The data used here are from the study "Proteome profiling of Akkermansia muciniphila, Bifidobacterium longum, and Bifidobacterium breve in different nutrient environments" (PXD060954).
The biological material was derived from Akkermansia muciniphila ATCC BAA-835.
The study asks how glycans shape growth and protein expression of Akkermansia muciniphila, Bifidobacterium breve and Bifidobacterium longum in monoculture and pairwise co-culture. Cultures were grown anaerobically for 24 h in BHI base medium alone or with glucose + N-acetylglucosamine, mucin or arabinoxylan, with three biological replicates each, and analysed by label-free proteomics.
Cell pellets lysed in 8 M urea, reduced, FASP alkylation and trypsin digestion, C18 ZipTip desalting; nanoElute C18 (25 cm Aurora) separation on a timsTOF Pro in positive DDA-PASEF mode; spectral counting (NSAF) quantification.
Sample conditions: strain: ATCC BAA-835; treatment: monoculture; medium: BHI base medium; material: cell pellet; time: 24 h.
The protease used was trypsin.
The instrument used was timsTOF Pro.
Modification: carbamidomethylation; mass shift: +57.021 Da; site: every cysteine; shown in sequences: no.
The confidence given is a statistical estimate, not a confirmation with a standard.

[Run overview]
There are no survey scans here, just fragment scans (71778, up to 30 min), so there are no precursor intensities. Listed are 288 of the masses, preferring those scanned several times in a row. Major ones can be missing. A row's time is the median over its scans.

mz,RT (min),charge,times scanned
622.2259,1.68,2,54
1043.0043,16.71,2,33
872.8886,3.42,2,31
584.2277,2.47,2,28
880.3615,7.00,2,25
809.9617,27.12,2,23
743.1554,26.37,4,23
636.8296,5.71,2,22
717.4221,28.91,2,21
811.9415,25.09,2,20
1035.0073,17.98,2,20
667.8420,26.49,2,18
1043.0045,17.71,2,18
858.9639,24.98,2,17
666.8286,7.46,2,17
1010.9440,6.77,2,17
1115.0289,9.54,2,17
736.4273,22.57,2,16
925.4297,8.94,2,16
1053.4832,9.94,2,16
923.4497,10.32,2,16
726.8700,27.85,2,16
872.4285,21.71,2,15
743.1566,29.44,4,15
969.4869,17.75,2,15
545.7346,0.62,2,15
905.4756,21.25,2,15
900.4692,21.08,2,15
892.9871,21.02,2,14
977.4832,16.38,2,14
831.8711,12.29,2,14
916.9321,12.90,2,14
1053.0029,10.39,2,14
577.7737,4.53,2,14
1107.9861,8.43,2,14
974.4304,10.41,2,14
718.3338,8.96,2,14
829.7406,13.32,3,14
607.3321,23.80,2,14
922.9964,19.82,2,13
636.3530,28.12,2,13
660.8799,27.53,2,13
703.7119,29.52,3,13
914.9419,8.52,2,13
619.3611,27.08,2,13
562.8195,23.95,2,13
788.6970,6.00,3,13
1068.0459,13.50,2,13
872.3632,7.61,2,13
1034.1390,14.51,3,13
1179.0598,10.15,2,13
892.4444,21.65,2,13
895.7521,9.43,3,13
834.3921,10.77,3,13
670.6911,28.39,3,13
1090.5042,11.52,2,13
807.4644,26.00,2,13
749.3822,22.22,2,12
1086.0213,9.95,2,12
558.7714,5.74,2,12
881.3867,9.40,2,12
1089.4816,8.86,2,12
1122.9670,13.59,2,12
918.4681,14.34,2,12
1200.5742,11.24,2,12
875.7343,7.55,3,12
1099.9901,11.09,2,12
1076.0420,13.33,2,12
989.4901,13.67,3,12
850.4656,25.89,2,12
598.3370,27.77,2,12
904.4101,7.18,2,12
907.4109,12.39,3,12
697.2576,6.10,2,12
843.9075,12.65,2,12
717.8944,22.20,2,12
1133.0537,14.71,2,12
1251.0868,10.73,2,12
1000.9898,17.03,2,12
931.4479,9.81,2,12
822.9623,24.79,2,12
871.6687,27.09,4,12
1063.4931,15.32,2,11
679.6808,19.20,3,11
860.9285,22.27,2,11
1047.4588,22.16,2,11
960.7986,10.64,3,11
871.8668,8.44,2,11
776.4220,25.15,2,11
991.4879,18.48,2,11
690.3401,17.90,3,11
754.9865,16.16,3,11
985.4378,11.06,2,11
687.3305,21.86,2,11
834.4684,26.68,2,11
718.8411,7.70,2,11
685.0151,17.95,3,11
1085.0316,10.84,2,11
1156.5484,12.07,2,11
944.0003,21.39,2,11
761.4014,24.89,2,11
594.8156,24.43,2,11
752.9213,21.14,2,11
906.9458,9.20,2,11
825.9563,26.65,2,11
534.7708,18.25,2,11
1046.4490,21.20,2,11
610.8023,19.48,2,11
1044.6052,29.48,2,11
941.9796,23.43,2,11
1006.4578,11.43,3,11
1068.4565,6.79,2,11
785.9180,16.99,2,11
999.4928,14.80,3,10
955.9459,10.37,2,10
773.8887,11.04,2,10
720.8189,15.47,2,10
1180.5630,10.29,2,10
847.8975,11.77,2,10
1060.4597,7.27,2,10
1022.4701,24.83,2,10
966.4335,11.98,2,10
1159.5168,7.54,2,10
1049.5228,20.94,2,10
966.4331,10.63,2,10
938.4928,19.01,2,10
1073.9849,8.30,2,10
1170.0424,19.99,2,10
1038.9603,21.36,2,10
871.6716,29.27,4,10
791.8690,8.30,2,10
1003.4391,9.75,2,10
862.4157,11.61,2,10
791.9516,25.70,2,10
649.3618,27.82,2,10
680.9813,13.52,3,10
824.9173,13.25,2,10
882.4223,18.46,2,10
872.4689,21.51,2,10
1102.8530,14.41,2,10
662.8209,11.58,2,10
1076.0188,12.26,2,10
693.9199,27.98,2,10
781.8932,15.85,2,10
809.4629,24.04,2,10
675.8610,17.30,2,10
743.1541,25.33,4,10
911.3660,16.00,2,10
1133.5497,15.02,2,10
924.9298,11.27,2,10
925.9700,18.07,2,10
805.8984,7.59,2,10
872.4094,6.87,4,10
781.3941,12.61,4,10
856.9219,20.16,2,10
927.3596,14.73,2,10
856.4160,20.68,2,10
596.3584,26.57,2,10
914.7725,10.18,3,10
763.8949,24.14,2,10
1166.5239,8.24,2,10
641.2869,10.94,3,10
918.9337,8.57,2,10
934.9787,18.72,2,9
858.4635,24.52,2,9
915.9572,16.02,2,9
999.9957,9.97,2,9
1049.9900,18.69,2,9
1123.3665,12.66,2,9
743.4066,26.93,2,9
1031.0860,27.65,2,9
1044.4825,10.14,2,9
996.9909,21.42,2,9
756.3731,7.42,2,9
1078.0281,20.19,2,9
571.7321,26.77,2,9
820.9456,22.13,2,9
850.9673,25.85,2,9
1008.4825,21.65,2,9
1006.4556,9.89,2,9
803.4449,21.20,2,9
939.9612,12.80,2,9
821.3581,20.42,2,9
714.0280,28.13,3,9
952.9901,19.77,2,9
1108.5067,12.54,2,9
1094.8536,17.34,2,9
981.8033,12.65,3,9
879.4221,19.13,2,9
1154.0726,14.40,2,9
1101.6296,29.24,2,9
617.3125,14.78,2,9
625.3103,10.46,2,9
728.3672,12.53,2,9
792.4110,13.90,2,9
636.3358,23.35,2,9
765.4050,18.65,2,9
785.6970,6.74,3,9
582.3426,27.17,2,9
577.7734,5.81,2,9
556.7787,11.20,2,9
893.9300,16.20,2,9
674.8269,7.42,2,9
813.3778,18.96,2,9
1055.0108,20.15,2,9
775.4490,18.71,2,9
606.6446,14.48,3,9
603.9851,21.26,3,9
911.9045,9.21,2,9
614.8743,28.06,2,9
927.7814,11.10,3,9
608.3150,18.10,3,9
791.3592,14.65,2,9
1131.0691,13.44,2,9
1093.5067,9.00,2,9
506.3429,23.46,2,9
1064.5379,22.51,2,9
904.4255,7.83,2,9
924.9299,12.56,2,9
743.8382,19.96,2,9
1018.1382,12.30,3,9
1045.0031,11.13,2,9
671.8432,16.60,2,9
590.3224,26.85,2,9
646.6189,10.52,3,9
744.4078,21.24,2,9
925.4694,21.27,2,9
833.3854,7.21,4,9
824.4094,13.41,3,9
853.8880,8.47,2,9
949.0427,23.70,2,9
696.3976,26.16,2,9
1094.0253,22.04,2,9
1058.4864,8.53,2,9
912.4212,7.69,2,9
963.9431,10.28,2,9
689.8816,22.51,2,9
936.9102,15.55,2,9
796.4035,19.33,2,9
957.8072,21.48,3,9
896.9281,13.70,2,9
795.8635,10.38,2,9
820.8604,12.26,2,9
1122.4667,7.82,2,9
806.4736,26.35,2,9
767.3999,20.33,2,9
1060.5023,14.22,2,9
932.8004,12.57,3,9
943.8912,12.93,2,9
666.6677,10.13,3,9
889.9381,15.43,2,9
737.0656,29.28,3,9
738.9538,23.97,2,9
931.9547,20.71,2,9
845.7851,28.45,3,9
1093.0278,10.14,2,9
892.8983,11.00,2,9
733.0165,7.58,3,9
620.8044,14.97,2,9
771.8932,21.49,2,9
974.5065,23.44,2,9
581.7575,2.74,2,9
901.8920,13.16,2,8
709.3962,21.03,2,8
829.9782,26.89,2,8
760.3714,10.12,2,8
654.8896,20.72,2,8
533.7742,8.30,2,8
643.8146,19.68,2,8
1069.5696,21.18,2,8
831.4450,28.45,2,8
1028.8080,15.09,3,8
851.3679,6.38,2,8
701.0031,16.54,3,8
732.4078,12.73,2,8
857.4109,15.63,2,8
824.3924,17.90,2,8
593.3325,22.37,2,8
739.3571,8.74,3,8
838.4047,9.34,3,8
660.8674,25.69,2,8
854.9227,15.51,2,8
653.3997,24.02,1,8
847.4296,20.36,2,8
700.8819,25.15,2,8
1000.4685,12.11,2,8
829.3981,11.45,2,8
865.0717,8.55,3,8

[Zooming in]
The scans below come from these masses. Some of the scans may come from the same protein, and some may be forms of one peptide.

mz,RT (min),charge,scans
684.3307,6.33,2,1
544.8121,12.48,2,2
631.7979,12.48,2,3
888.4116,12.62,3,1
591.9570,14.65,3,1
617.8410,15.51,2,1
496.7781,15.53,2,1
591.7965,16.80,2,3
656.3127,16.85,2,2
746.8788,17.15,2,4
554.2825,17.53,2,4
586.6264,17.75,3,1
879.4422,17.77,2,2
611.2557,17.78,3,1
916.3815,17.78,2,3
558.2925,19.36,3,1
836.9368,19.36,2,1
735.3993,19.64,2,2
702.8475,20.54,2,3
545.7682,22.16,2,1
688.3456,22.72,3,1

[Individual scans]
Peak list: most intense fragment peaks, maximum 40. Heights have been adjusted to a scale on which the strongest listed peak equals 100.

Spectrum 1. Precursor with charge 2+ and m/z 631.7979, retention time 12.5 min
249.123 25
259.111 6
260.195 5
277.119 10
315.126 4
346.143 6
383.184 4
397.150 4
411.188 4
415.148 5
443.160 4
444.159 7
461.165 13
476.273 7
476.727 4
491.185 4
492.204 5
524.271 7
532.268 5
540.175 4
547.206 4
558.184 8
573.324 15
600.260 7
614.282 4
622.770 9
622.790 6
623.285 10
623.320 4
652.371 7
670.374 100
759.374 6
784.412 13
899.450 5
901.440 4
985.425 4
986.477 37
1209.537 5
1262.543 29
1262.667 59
Fragment annotation: 260.195 y(2) | 476.273 y(4) | 573.324 y(5) | 670.374 y(6) | 784.412 y(7) | 899.450 y(8) | 986.477 y(9) | 277.119 b(2) | 652.371 y(6)-18 | 259.111 b(2)-18 | 346.143 b(3)-18 | 461.165 b(4)-18 | 249.123 a(2) | 622.790 precursor-18(2+) | 623.285 precursor-17(2+) | 411.188 internal PPDT | 524.271 internal PPDTL
Candidate: EFSDNPPDTLK - 0.99

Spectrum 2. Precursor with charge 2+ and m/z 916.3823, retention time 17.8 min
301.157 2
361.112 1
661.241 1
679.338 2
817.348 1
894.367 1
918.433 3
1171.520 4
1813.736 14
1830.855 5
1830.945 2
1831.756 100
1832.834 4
Fragment annotation: 679.338 y(5) | 1171.520 y(9) | 361.112 b(3) | 661.241 b(5) | 1831.756 precursor
Candidate: EACYHDTFEEDFLR - 0.60

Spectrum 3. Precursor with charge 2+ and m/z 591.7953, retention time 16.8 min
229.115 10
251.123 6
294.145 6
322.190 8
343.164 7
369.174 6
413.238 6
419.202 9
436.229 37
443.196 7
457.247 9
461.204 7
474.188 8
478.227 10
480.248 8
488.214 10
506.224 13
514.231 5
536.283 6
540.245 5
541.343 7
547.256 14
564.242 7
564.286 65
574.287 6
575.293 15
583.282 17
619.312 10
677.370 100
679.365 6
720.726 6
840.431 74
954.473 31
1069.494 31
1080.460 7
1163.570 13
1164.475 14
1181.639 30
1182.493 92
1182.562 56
Fragment annotation: 322.190 y(2) | 436.229 y(3) | 564.286 y(4) | 677.370 y(5) | 840.431 y(6) | 954.473 y(7) | 1069.494 y(8) | 229.115 b(2) | 343.164 b(3) | 506.224 b(4) | 619.312 b(5) | 419.202 y(3)-17 | 547.256 y(4)-17 | 488.214 b(4)-18 | 478.227 a(4) | 583.282 precursor-17(2+)
Candidate: LDNYLQNFR - 0.99

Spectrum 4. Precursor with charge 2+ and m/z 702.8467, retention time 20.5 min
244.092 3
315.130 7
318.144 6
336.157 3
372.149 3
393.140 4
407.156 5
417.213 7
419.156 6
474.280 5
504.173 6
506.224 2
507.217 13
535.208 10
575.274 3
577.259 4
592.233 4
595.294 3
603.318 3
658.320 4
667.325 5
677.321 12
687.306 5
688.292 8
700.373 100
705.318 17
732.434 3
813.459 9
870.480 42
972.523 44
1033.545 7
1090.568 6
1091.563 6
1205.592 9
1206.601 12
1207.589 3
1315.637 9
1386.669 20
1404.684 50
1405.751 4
Fragment annotation: 474.280 y(3) | 603.318 y(4) | 700.373 y(5) | 813.459 y(6) | 870.480 y(7) | 1033.545 y(8) | 1090.568 y(9) | 1205.592 y(10) | 667.325 y(11)(2+) | 315.130 b(3) | 372.149 b(4) | 535.208 b(5) | 592.233 b(6) | 705.318 b(7) | 1315.637 y(11)-18 | 658.320 y(11)-18(2+) | 687.306 b(7)-18 | 688.292 b(7)-17 | 507.217 a(5) | 677.321 a(7) | 1404.684 precursor | 244.092 internal QD | 393.140 internal DGYG | 1091.563 y(9) isotope | 1206.601 y(10) isotope
Candidate: AQDGYGLPEWIR - 0.99

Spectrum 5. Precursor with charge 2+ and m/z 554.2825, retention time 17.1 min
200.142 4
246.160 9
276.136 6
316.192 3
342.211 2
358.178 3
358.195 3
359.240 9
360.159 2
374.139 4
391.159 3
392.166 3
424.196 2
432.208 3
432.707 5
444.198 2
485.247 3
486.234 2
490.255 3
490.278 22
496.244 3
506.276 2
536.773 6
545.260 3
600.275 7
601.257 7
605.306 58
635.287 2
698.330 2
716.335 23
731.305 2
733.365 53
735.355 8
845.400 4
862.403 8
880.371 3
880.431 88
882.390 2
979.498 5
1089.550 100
Fragment annotation: 359.240 y(3) | 490.278 y(4) | 605.306 y(5) | 733.365 y(6) | 880.431 y(7) | 979.498 y(8) | 490.255 y(8)(2+) | 862.403 b(7) | 342.211 y(3)-17 | 716.335 y(6)-17 | 432.208 y(7)-17(2+) | 358.178 b(3)-17 | 485.247 b(4)-18 | 486.234 b(4)-17 | 600.275 b(5)-18 | 601.257 b(5)-17 | 200.142 a(2) | 276.136 internal FQ | 360.159 internal DML | 391.159 internal FQD
Candidate: QVFQDMLAR - 0.99

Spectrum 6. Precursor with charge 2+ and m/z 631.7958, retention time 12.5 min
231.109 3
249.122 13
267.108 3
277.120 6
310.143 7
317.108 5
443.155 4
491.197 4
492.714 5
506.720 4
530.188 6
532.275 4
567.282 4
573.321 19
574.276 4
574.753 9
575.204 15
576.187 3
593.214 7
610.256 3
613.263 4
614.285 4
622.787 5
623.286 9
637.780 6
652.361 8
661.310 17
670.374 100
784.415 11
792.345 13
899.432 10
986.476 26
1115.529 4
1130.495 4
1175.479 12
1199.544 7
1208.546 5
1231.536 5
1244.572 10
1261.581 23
The same precursor as scan 1 and at about the same time. Recurring here: that scan's b(2), y(5), y(6), y(7), y(8) and y(9).
Fragment annotation: 573.321 y(5) | 670.374 y(6) | 784.415 y(7) | 899.432 y(8) | 986.476 y(9) | 567.282 y(10)(2+) | 277.120 b(2) | 593.214 b(5) | 652.361 y(6)-18 | 1115.529 y(10)-18 | 575.204 b(5)-18 | 576.187 b(5)-17 | 249.122 a(2) | 622.787 precursor-18(2+) | 623.286 precursor-17(2+) | 317.108 internal SDN
Candidate: EFSDNPPDTLK - 0.99

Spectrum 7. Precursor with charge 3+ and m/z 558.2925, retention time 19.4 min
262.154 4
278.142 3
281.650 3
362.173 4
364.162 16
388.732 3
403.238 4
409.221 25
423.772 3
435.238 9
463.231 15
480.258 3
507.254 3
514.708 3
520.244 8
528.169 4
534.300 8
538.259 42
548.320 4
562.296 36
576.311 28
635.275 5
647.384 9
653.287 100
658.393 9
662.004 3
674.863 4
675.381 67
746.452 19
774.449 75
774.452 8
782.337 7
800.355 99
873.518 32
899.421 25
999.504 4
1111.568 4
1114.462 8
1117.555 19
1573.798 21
Fragment annotation: 409.221 y(3) | 538.259 y(4) | 653.287 y(5) | 800.355 y(6) | 899.421 y(7) | 1111.568 y(9) | 1573.798 y(13) | 463.231 b(4) | 562.296 b(5) | 281.650 b(5)(2+) | 675.381 b(6) | 774.452 b(7) | 873.518 b(8) | 520.244 y(4)-18 | 635.275 y(5)-18 | 782.337 y(6)-18 | 534.300 a(5) | 647.384 a(6) | 746.452 a(7) | 364.162 internal PEH | 576.311 internal PEHVL
Candidate: VPEHVLVVFDEAYR - 0.99

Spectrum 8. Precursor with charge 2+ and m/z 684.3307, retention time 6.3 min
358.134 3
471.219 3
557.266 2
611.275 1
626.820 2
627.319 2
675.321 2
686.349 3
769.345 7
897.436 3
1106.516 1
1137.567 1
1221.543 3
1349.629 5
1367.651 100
Fragment annotation: 557.266 y(5) | 769.345 y(7) | 897.436 y(8) | 626.820 y(11)(2+) | 358.134 b(3) | 471.219 b(4) | 1106.516 b(10) | 1221.543 b(11) | 611.275 b(11)(2+) | 675.321 precursor-18(2+) | 1367.651 precursor | 627.319 y(11)(2+) isotope
Candidate: DNQLKPDSHADK - 0.99

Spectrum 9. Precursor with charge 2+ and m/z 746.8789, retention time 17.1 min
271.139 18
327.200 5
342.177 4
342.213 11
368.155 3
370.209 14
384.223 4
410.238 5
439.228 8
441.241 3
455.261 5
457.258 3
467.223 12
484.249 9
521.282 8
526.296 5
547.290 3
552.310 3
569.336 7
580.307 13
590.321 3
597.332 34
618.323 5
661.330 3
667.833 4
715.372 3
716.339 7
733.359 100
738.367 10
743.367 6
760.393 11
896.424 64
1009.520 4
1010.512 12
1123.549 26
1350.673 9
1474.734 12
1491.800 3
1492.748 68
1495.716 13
Fragment annotation: 521.282 y(5) | 733.359 y(7) | 896.424 y(8) | 1123.549 y(10) | 1350.673 y(13) | 271.139 b(4) | 370.209 b(5) | 484.249 b(6) | 597.332 b(7) | 760.393 b(8) | 716.339 y(7)-17 | 467.223 b(6)-17 | 580.307 b(7)-17 | 743.367 b(8)-17 | 342.213 a(5) | 569.336 a(7) | 738.367 precursor-17(2+) | 1492.748 precursor | 327.200 internal VNI | 342.177 internal AGVN | 384.223 internal GVNI
Candidate: AAAGVNIYPDGAAFR - 0.99

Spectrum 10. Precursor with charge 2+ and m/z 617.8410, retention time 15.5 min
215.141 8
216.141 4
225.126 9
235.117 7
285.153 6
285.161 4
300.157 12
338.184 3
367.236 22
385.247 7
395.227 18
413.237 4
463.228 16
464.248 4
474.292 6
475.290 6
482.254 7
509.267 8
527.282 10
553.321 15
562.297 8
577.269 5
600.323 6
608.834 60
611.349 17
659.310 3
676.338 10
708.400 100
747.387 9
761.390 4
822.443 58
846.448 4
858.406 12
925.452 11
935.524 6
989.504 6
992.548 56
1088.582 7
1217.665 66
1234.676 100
Fragment annotation: 474.292 y(4) | 611.349 y(5) | 708.400 y(6) | 822.443 y(7) | 935.524 y(8) | 992.548 y(9) | 553.321 y(10)(2+) | 300.157 b(3) | 413.237 b(4) | 527.282 b(5) | 761.390 b(7) | 989.504 b(9) | 1088.582 b(10) | 225.126 b(2)-18 | 395.227 b(4)-18 | 509.267 b(5)-18 | 858.406 b(8)-18 | 215.141 a(2) | 608.834 precursor-18(2+) | 1234.676 precursor | 235.117 internal PH | 285.153 internal GLN | 463.228 internal PHDI | 562.297 internal PHDIV
Candidate: ELGLNPHDIVK - 0.99

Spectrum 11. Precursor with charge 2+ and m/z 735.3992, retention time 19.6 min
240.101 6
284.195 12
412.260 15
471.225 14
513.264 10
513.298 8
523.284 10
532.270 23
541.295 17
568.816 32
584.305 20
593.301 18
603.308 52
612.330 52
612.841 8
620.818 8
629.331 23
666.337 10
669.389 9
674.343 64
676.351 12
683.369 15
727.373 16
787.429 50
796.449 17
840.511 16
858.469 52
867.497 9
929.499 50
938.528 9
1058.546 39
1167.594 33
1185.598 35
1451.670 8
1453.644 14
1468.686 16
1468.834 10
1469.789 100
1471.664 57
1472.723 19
Fragment annotation: 532.270 y(4) | 603.308 y(5) | 674.343 y(6) | 787.429 y(7) | 858.469 y(8) | 929.499 y(9) | 1058.546 y(10) | 629.331 y(12)(2+) | 284.195 b(3) | 412.260 b(4) | 541.295 b(5) | 612.330 b(6) | 683.369 b(7) | 796.449 b(8) | 867.497 b(9) | 938.528 b(10) | 620.818 y(12)-17(2+) | 523.284 b(5)-18 | 666.337 b(7)-17 | 513.298 a(5) | 1469.789 precursor
Candidate: VLAQEAALAALEDR - 0.99

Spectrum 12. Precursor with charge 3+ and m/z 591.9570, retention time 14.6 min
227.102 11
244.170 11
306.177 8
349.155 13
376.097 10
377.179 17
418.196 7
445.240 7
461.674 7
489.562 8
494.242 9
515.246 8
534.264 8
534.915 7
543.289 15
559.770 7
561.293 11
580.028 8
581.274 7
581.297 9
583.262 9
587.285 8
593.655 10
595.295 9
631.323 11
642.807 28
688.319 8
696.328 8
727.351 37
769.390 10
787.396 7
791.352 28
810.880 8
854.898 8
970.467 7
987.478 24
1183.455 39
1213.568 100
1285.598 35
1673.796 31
Fragment annotation: 631.323 y(5) | 791.352 y(6) | 987.478 y(8) | 494.242 y(8)(2+) | 1213.568 y(10) | 642.807 y(11)(2+) | 377.179 b(4) | 561.293 b(6) | 787.396 b(8) | 727.351 y(6)-64 | 543.289 b(6)-18 | 769.390 b(8)-18 | 227.102 internal PE
Candidate: VGYGIAPEPVCSM(ox)LHK - 0.90

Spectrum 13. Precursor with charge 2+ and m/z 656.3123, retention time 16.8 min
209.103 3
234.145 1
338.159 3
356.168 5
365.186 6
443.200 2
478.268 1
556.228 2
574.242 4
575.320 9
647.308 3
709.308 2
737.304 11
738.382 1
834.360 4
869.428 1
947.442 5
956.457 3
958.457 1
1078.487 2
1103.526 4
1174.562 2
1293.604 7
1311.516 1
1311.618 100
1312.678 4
Fragment annotation: 234.145 y(2) | 365.186 y(3) | 478.268 y(4) | 575.320 y(5) | 738.382 y(6) | 869.428 y(7) | 956.457 y(8) | 1103.526 y(9) | 1174.562 y(10) | 209.103 b(2) | 356.168 b(3) | 443.200 b(4) | 574.242 b(5) | 737.304 b(6) | 834.360 b(7) | 947.442 b(8) | 1078.487 b(9) | 338.159 b(3)-18 | 556.228 b(5)-18 | 709.308 a(6) | 647.308 precursor-18(2+) | 1311.618 precursor
Candidate: HAFSMYPIMSK - 0.99

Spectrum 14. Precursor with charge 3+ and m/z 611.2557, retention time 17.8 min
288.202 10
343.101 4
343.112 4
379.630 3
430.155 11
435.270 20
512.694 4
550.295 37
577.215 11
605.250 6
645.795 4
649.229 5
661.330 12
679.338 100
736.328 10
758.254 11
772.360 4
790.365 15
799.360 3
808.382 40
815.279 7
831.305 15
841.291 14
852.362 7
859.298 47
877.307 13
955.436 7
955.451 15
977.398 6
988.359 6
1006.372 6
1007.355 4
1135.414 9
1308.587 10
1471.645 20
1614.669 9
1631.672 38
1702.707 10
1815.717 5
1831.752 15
Fragment annotation: 288.202 y(2) | 435.270 y(3) | 550.295 y(4) | 679.338 y(5) | 808.382 y(6) | 955.451 y(7) | 1308.587 y(10) | 1471.645 y(11) | 736.328 y(11)(2+) | 1631.672 y(12) | 1702.707 y(13) | 877.307 b(7) | 512.694 b(8)(2+) | 577.215 b(9)(2+) | 661.330 y(5)-18 | 790.365 y(6)-18 | 645.795 y(10)-18(2+) | 758.254 b(6)-18 | 379.630 b(6)-18(2+) | 859.298 b(7)-18 | 430.155 b(7)-18(2+) | 1006.372 b(8)-18 | 1135.414 b(9)-18 | 605.250 precursor-18(3+) | 1831.752 precursor
Candidate: EACYHDTFEEDFLR - 0.99

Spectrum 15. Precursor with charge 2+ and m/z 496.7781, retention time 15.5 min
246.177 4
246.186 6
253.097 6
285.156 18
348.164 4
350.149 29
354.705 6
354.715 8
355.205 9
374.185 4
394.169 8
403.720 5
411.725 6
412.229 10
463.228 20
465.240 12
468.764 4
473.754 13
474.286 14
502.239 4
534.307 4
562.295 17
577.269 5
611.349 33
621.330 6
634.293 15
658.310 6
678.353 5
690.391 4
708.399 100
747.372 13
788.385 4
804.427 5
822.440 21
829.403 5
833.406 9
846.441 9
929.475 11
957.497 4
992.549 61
Against scan 10, this peptide measures about 242.13 Da lighter. Shared peaks include scan 10's y(4), y(5), y(6) and y(7). Moved by the same mass: that scan's b(5) to 285.156 (b(3) here), b(9) to 747.372 (b(7) here), b(10) to 846.441 (b(8) here).
Fragment annotation: 246.177 y(2) | 474.286 y(4) | 611.349 y(5) | 708.399 y(6) | 354.705 y(6)(2+) | 822.440 y(7) | 411.725 y(7)(2+) | 285.156 b(3) | 634.293 b(6) | 747.372 b(7) | 374.185 b(7)(2+) | 846.441 b(8) | 690.391 y(6)-18 | 804.427 y(7)-18 | 502.239 b(5)-17 | 829.403 b(8)-17 | 992.549 precursor | 463.228 internal PHDI | 465.240 internal HDIV | 562.295 internal PHDIV
Candidate: GLNPHDIVK - 0.99

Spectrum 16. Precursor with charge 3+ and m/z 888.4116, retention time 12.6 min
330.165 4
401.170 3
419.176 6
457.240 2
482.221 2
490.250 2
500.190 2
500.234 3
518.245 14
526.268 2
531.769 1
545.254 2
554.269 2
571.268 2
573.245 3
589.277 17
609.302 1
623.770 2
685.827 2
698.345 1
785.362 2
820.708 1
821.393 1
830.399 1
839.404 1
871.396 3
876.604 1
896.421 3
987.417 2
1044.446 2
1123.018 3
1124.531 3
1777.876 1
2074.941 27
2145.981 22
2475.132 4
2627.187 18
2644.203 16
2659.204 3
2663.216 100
Fragment annotation: 698.345 y(6) | 785.362 y(7) | 987.417 y(9) | 1044.446 y(10) | 573.245 y(11)(2+) | 623.770 y(12)(2+) | 2074.941 y(19) | 2145.981 y(20) | 1123.018 y(21)(2+) | 2475.132 y(23) | 419.176 b(4) | 518.245 b(5) | 589.277 b(6) | 896.421 b(17)(2+) | 401.170 b(4)-18 | 500.234 b(5)-18 | 571.268 b(6)-18 | 1124.531 b(11)-17 | 830.399 b(16)-17(2+) | 490.250 a(5) | 2663.216 precursor | 330.165 internal TEV
Candidate: TSTEVAPTEKPEFTTGDSSYETSAK - 0.90

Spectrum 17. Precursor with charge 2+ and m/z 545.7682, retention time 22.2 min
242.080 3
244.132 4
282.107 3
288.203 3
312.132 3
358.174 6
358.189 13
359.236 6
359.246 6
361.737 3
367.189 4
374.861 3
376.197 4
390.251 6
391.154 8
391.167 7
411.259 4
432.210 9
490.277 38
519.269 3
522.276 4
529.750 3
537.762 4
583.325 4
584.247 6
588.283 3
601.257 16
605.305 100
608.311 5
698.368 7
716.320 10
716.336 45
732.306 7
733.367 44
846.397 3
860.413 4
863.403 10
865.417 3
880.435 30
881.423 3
Relative to scan 5, this peptide measures about 17.03 Da lighter. The peaks in common include scan 5's y(3), y(4), y(5), y(6) and y(7).
Fragment annotation: 359.236 y(3) | 490.277 y(4) | 605.305 y(5) | 733.367 y(6) | 367.189 y(6)(2+) | 880.435 y(7) | 358.174 b(3) | 601.257 b(5) | 732.306 b(6) | 588.283 y(5)-17 | 716.336 y(6)-17 | 863.403 y(7)-17 | 432.210 y(7)-17(2+)
Candidate: (pyro)-QVFQDMLAR - 0.99

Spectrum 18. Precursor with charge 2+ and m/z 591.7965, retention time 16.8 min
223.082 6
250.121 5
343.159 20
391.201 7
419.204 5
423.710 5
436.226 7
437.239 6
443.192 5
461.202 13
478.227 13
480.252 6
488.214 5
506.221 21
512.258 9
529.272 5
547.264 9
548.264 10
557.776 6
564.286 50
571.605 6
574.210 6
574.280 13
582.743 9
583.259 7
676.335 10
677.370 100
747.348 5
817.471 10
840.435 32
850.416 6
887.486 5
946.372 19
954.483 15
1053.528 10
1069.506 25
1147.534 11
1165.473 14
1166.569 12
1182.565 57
The same precursor as scan 3 and at about the same time. Shared peaks include scan 3's b(3), b(4), y(3), y(4), y(5), y(6), y(7) and y(8).
Fragment annotation: 436.226 y(3) | 564.286 y(4) | 677.370 y(5) | 840.435 y(6) | 954.483 y(7) | 1069.506 y(8) | 343.159 b(3) | 506.221 b(4) | 419.204 y(3)-17 | 547.264 y(4)-17 | 488.214 b(4)-18 | 478.227 a(4)
Candidate: LDNYLQNFR - 0.99

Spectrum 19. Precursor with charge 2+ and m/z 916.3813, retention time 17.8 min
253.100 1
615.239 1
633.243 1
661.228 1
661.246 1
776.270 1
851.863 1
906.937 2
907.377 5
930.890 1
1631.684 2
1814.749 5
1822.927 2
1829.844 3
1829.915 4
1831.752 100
Fragment annotation: 1631.684 y(12) | 851.863 y(13)(2+) | 661.246 b(5) | 776.270 b(6) | 633.243 a(5) | 907.377 precursor-18(2+) | 1831.752 precursor
Candidate: EACYHDTFEEDFLR - 0.90

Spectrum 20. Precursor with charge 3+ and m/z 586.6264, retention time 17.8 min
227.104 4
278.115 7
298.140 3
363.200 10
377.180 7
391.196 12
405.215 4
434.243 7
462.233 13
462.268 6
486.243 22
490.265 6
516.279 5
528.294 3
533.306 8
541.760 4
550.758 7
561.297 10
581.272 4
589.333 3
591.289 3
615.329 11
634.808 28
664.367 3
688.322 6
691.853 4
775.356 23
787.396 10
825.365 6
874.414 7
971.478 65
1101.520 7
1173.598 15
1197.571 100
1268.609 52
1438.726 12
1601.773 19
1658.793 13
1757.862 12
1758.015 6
Compared with scan 12, the neutral mass is about 15.99 Da lighter. The peaks in common include scan 12's b(4), b(6) and b(8). Moved by the same mass, divided by the ion's charge: that scan's y(5) to 615.329, y(6) to 775.356, y(8) to 971.478, y(8)(2+) to 486.243, y(10) to 1197.571.
Fragment annotation: 528.294 y(4) | 615.329 y(5) | 775.356 y(6) | 971.478 y(8) | 486.243 y(8)(2+) | 550.758 y(9)(2+) | 1197.571 y(10) | 1268.609 y(11) | 634.808 y(11)(2+) | 1601.773 y(14) | 1658.793 y(15) | 377.180 b(4) | 490.265 b(5) | 561.297 b(6) | 787.396 b(8) | 541.760 y(9)-18(2+) | 462.268 a(5) | 533.306 a(6) | 1757.862 precursor | 227.104 internal PE | 278.115 internal GYG | 298.140 internal APE | 391.196 internal GYGI | 405.215 internal YGIA
Candidate: VGYGIAPEPVCSMLHK - 0.99

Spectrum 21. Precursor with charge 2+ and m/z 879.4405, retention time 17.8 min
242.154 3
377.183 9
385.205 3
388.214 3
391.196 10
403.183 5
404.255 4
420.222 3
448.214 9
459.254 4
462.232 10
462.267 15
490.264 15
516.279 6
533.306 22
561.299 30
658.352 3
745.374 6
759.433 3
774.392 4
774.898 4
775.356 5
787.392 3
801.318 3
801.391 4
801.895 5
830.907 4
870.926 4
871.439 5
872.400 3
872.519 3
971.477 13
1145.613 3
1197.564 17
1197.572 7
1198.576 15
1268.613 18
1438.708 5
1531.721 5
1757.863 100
The same neutral mass as scan 20, in a different charge state and at about the same time. Recurring here: scan 20's b(4), b(5), b(6), b(8), y(6), y(8), y(10) and y(11).
Fragment annotation: 775.356 y(6) | 971.477 y(8) | 1197.572 y(10) | 1268.613 y(11) | 1438.708 y(13) | 801.391 y(14)(2+) | 377.183 b(4) | 490.264 b(5) | 561.299 b(6) | 658.352 b(7) | 787.392 b(8) | 462.267 a(5) | 533.306 a(6) | 870.926 precursor-17(2+) | 1757.863 precursor | 391.196 internal GYGI | 801.895 y(14)(2+) isotope
Candidate: VGYGIAPEPVCSMLHK - 0.99

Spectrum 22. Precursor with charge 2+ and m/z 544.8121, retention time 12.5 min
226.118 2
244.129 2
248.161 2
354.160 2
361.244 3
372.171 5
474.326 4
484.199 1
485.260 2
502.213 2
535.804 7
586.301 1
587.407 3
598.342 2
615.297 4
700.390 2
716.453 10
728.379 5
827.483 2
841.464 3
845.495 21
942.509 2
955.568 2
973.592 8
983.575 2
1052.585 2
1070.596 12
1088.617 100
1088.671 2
Fragment annotation: 248.161 y(2) | 361.244 y(3) | 474.326 y(4) | 587.407 y(5) | 716.453 y(6) | 845.495 y(7) | 973.592 y(8) | 244.129 b(2) | 502.213 b(4) | 615.297 b(5) | 728.379 b(6) | 841.464 b(7) | 942.509 b(8) | 827.483 y(7)-18 | 226.118 b(2)-18 | 484.199 b(4)-18 | 700.390 a(6) | 535.804 precursor-18(2+) | 1088.617 precursor | 485.260 internal EEIL
Candidate: DKEEILLTK - 0.99

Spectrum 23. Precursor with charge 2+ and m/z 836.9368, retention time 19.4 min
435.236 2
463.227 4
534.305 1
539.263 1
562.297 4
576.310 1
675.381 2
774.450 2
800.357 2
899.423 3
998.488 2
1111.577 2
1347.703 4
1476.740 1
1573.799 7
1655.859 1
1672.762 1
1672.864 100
The same neutral mass as scan 7, at another charge and at about the same time. Shared peaks include that scan's b(4), b(5), b(6), b(7), y(6), y(7), y(9) and y(13).
Fragment annotation: 800.357 y(6) | 899.423 y(7) | 998.488 y(8) | 1111.577 y(9) | 1347.703 y(11) | 1476.740 y(12) | 1573.799 y(13) | 463.227 b(4) | 562.297 b(5) | 675.381 b(6) | 774.450 b(7) | 435.236 a(4) | 534.305 a(5) | 1672.864 precursor | 576.310 internal PEHVL
Candidate: VPEHVLVVFDEAYR - 0.99

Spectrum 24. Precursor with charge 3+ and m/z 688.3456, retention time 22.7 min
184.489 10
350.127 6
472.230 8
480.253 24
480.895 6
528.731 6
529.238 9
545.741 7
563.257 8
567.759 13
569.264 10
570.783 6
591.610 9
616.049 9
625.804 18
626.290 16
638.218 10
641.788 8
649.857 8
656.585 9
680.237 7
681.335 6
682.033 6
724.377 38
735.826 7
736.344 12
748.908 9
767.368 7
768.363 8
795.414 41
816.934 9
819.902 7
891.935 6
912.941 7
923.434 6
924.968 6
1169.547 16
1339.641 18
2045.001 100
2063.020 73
Fragment annotation: 480.253 y(4) | 724.377 y(6) | 795.414 y(7) | 528.731 b(9)(2+) | 1169.547 b(10) | 1339.641 b(12) | 625.804 b(11)-18(2+) | 626.290 b(11)-17(2+) | 2063.020 precursor
Candidate: QSTDHKEETLVAMLASFR - 0.90

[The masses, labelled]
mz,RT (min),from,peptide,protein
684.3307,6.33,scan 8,DNQLKPDSHADK,Uncharacterized protein (B2UNI6)
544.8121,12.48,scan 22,DKEEILLTK,Uncharacterized protein (B2UNI6)
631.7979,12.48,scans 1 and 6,EFSDNPPDTLK,hisC
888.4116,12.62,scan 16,TSTEVAPTEKPEFTTGDSSYETSAK,Uncharacterized protein (B2UNI6)
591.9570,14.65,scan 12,VGYGIAPEPVCSM(ox)LHK,hisC
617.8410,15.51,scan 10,ELGLNPHDIVK,hisC
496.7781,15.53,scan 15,GLNPHDIVK,hisC
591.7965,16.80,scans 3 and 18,LDNYLQNFR,Uncharacterized protein (B2UNI6)
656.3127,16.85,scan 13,HAFSMYPIMSK,hisC
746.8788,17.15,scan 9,AAAGVNIYPDGAAFR,hisC
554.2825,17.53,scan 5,QVFQDMLAR,hisC
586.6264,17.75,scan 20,VGYGIAPEPVCSMLHK,hisC
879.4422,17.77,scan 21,VGYGIAPEPVCSMLHK,hisC
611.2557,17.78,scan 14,EACYHDTFEEDFLR,Uncharacterized protein (B2UNI6)
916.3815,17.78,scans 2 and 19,EACYHDTFEEDFLR,Uncharacterized protein (B2UNI6)
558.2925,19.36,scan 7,VPEHVLVVFDEAYR,hisC
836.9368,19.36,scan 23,VPEHVLVVFDEAYR,hisC
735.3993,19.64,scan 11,VLAQEAALAALEDR,hisC
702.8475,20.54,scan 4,AQDGYGLPEWIR,hisC
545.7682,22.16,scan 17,(pyro)-QVFQDMLAR,hisC
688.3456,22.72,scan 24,QSTDHKEETLVAMLASFR,Uncharacterized protein (B2UNI6)

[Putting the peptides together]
- Scans 1, 4, 5, 6, 7, 9, 10, 11, 12, 13, 15, 17, 20, 21 and 23: 10 peptides of Histidinol-phosphate aminotransferase (hisC, B2UPR9). These scans cover residues 29-39, 60-74, 119-129, 187-211, 236-251, 260-273, 318-326 and 332-343 of its 363 residues.
- Scans 3, 8, 14, 16, 18, 19, 22 and 24: 6 peptides of Uncharacterized protein (Amuc_0460, B2UNI6). These scans cover residues 4-21, 23-36, 59-67, 106-114 and 127-163 of its 173 residues. Scan 2 may belong here too.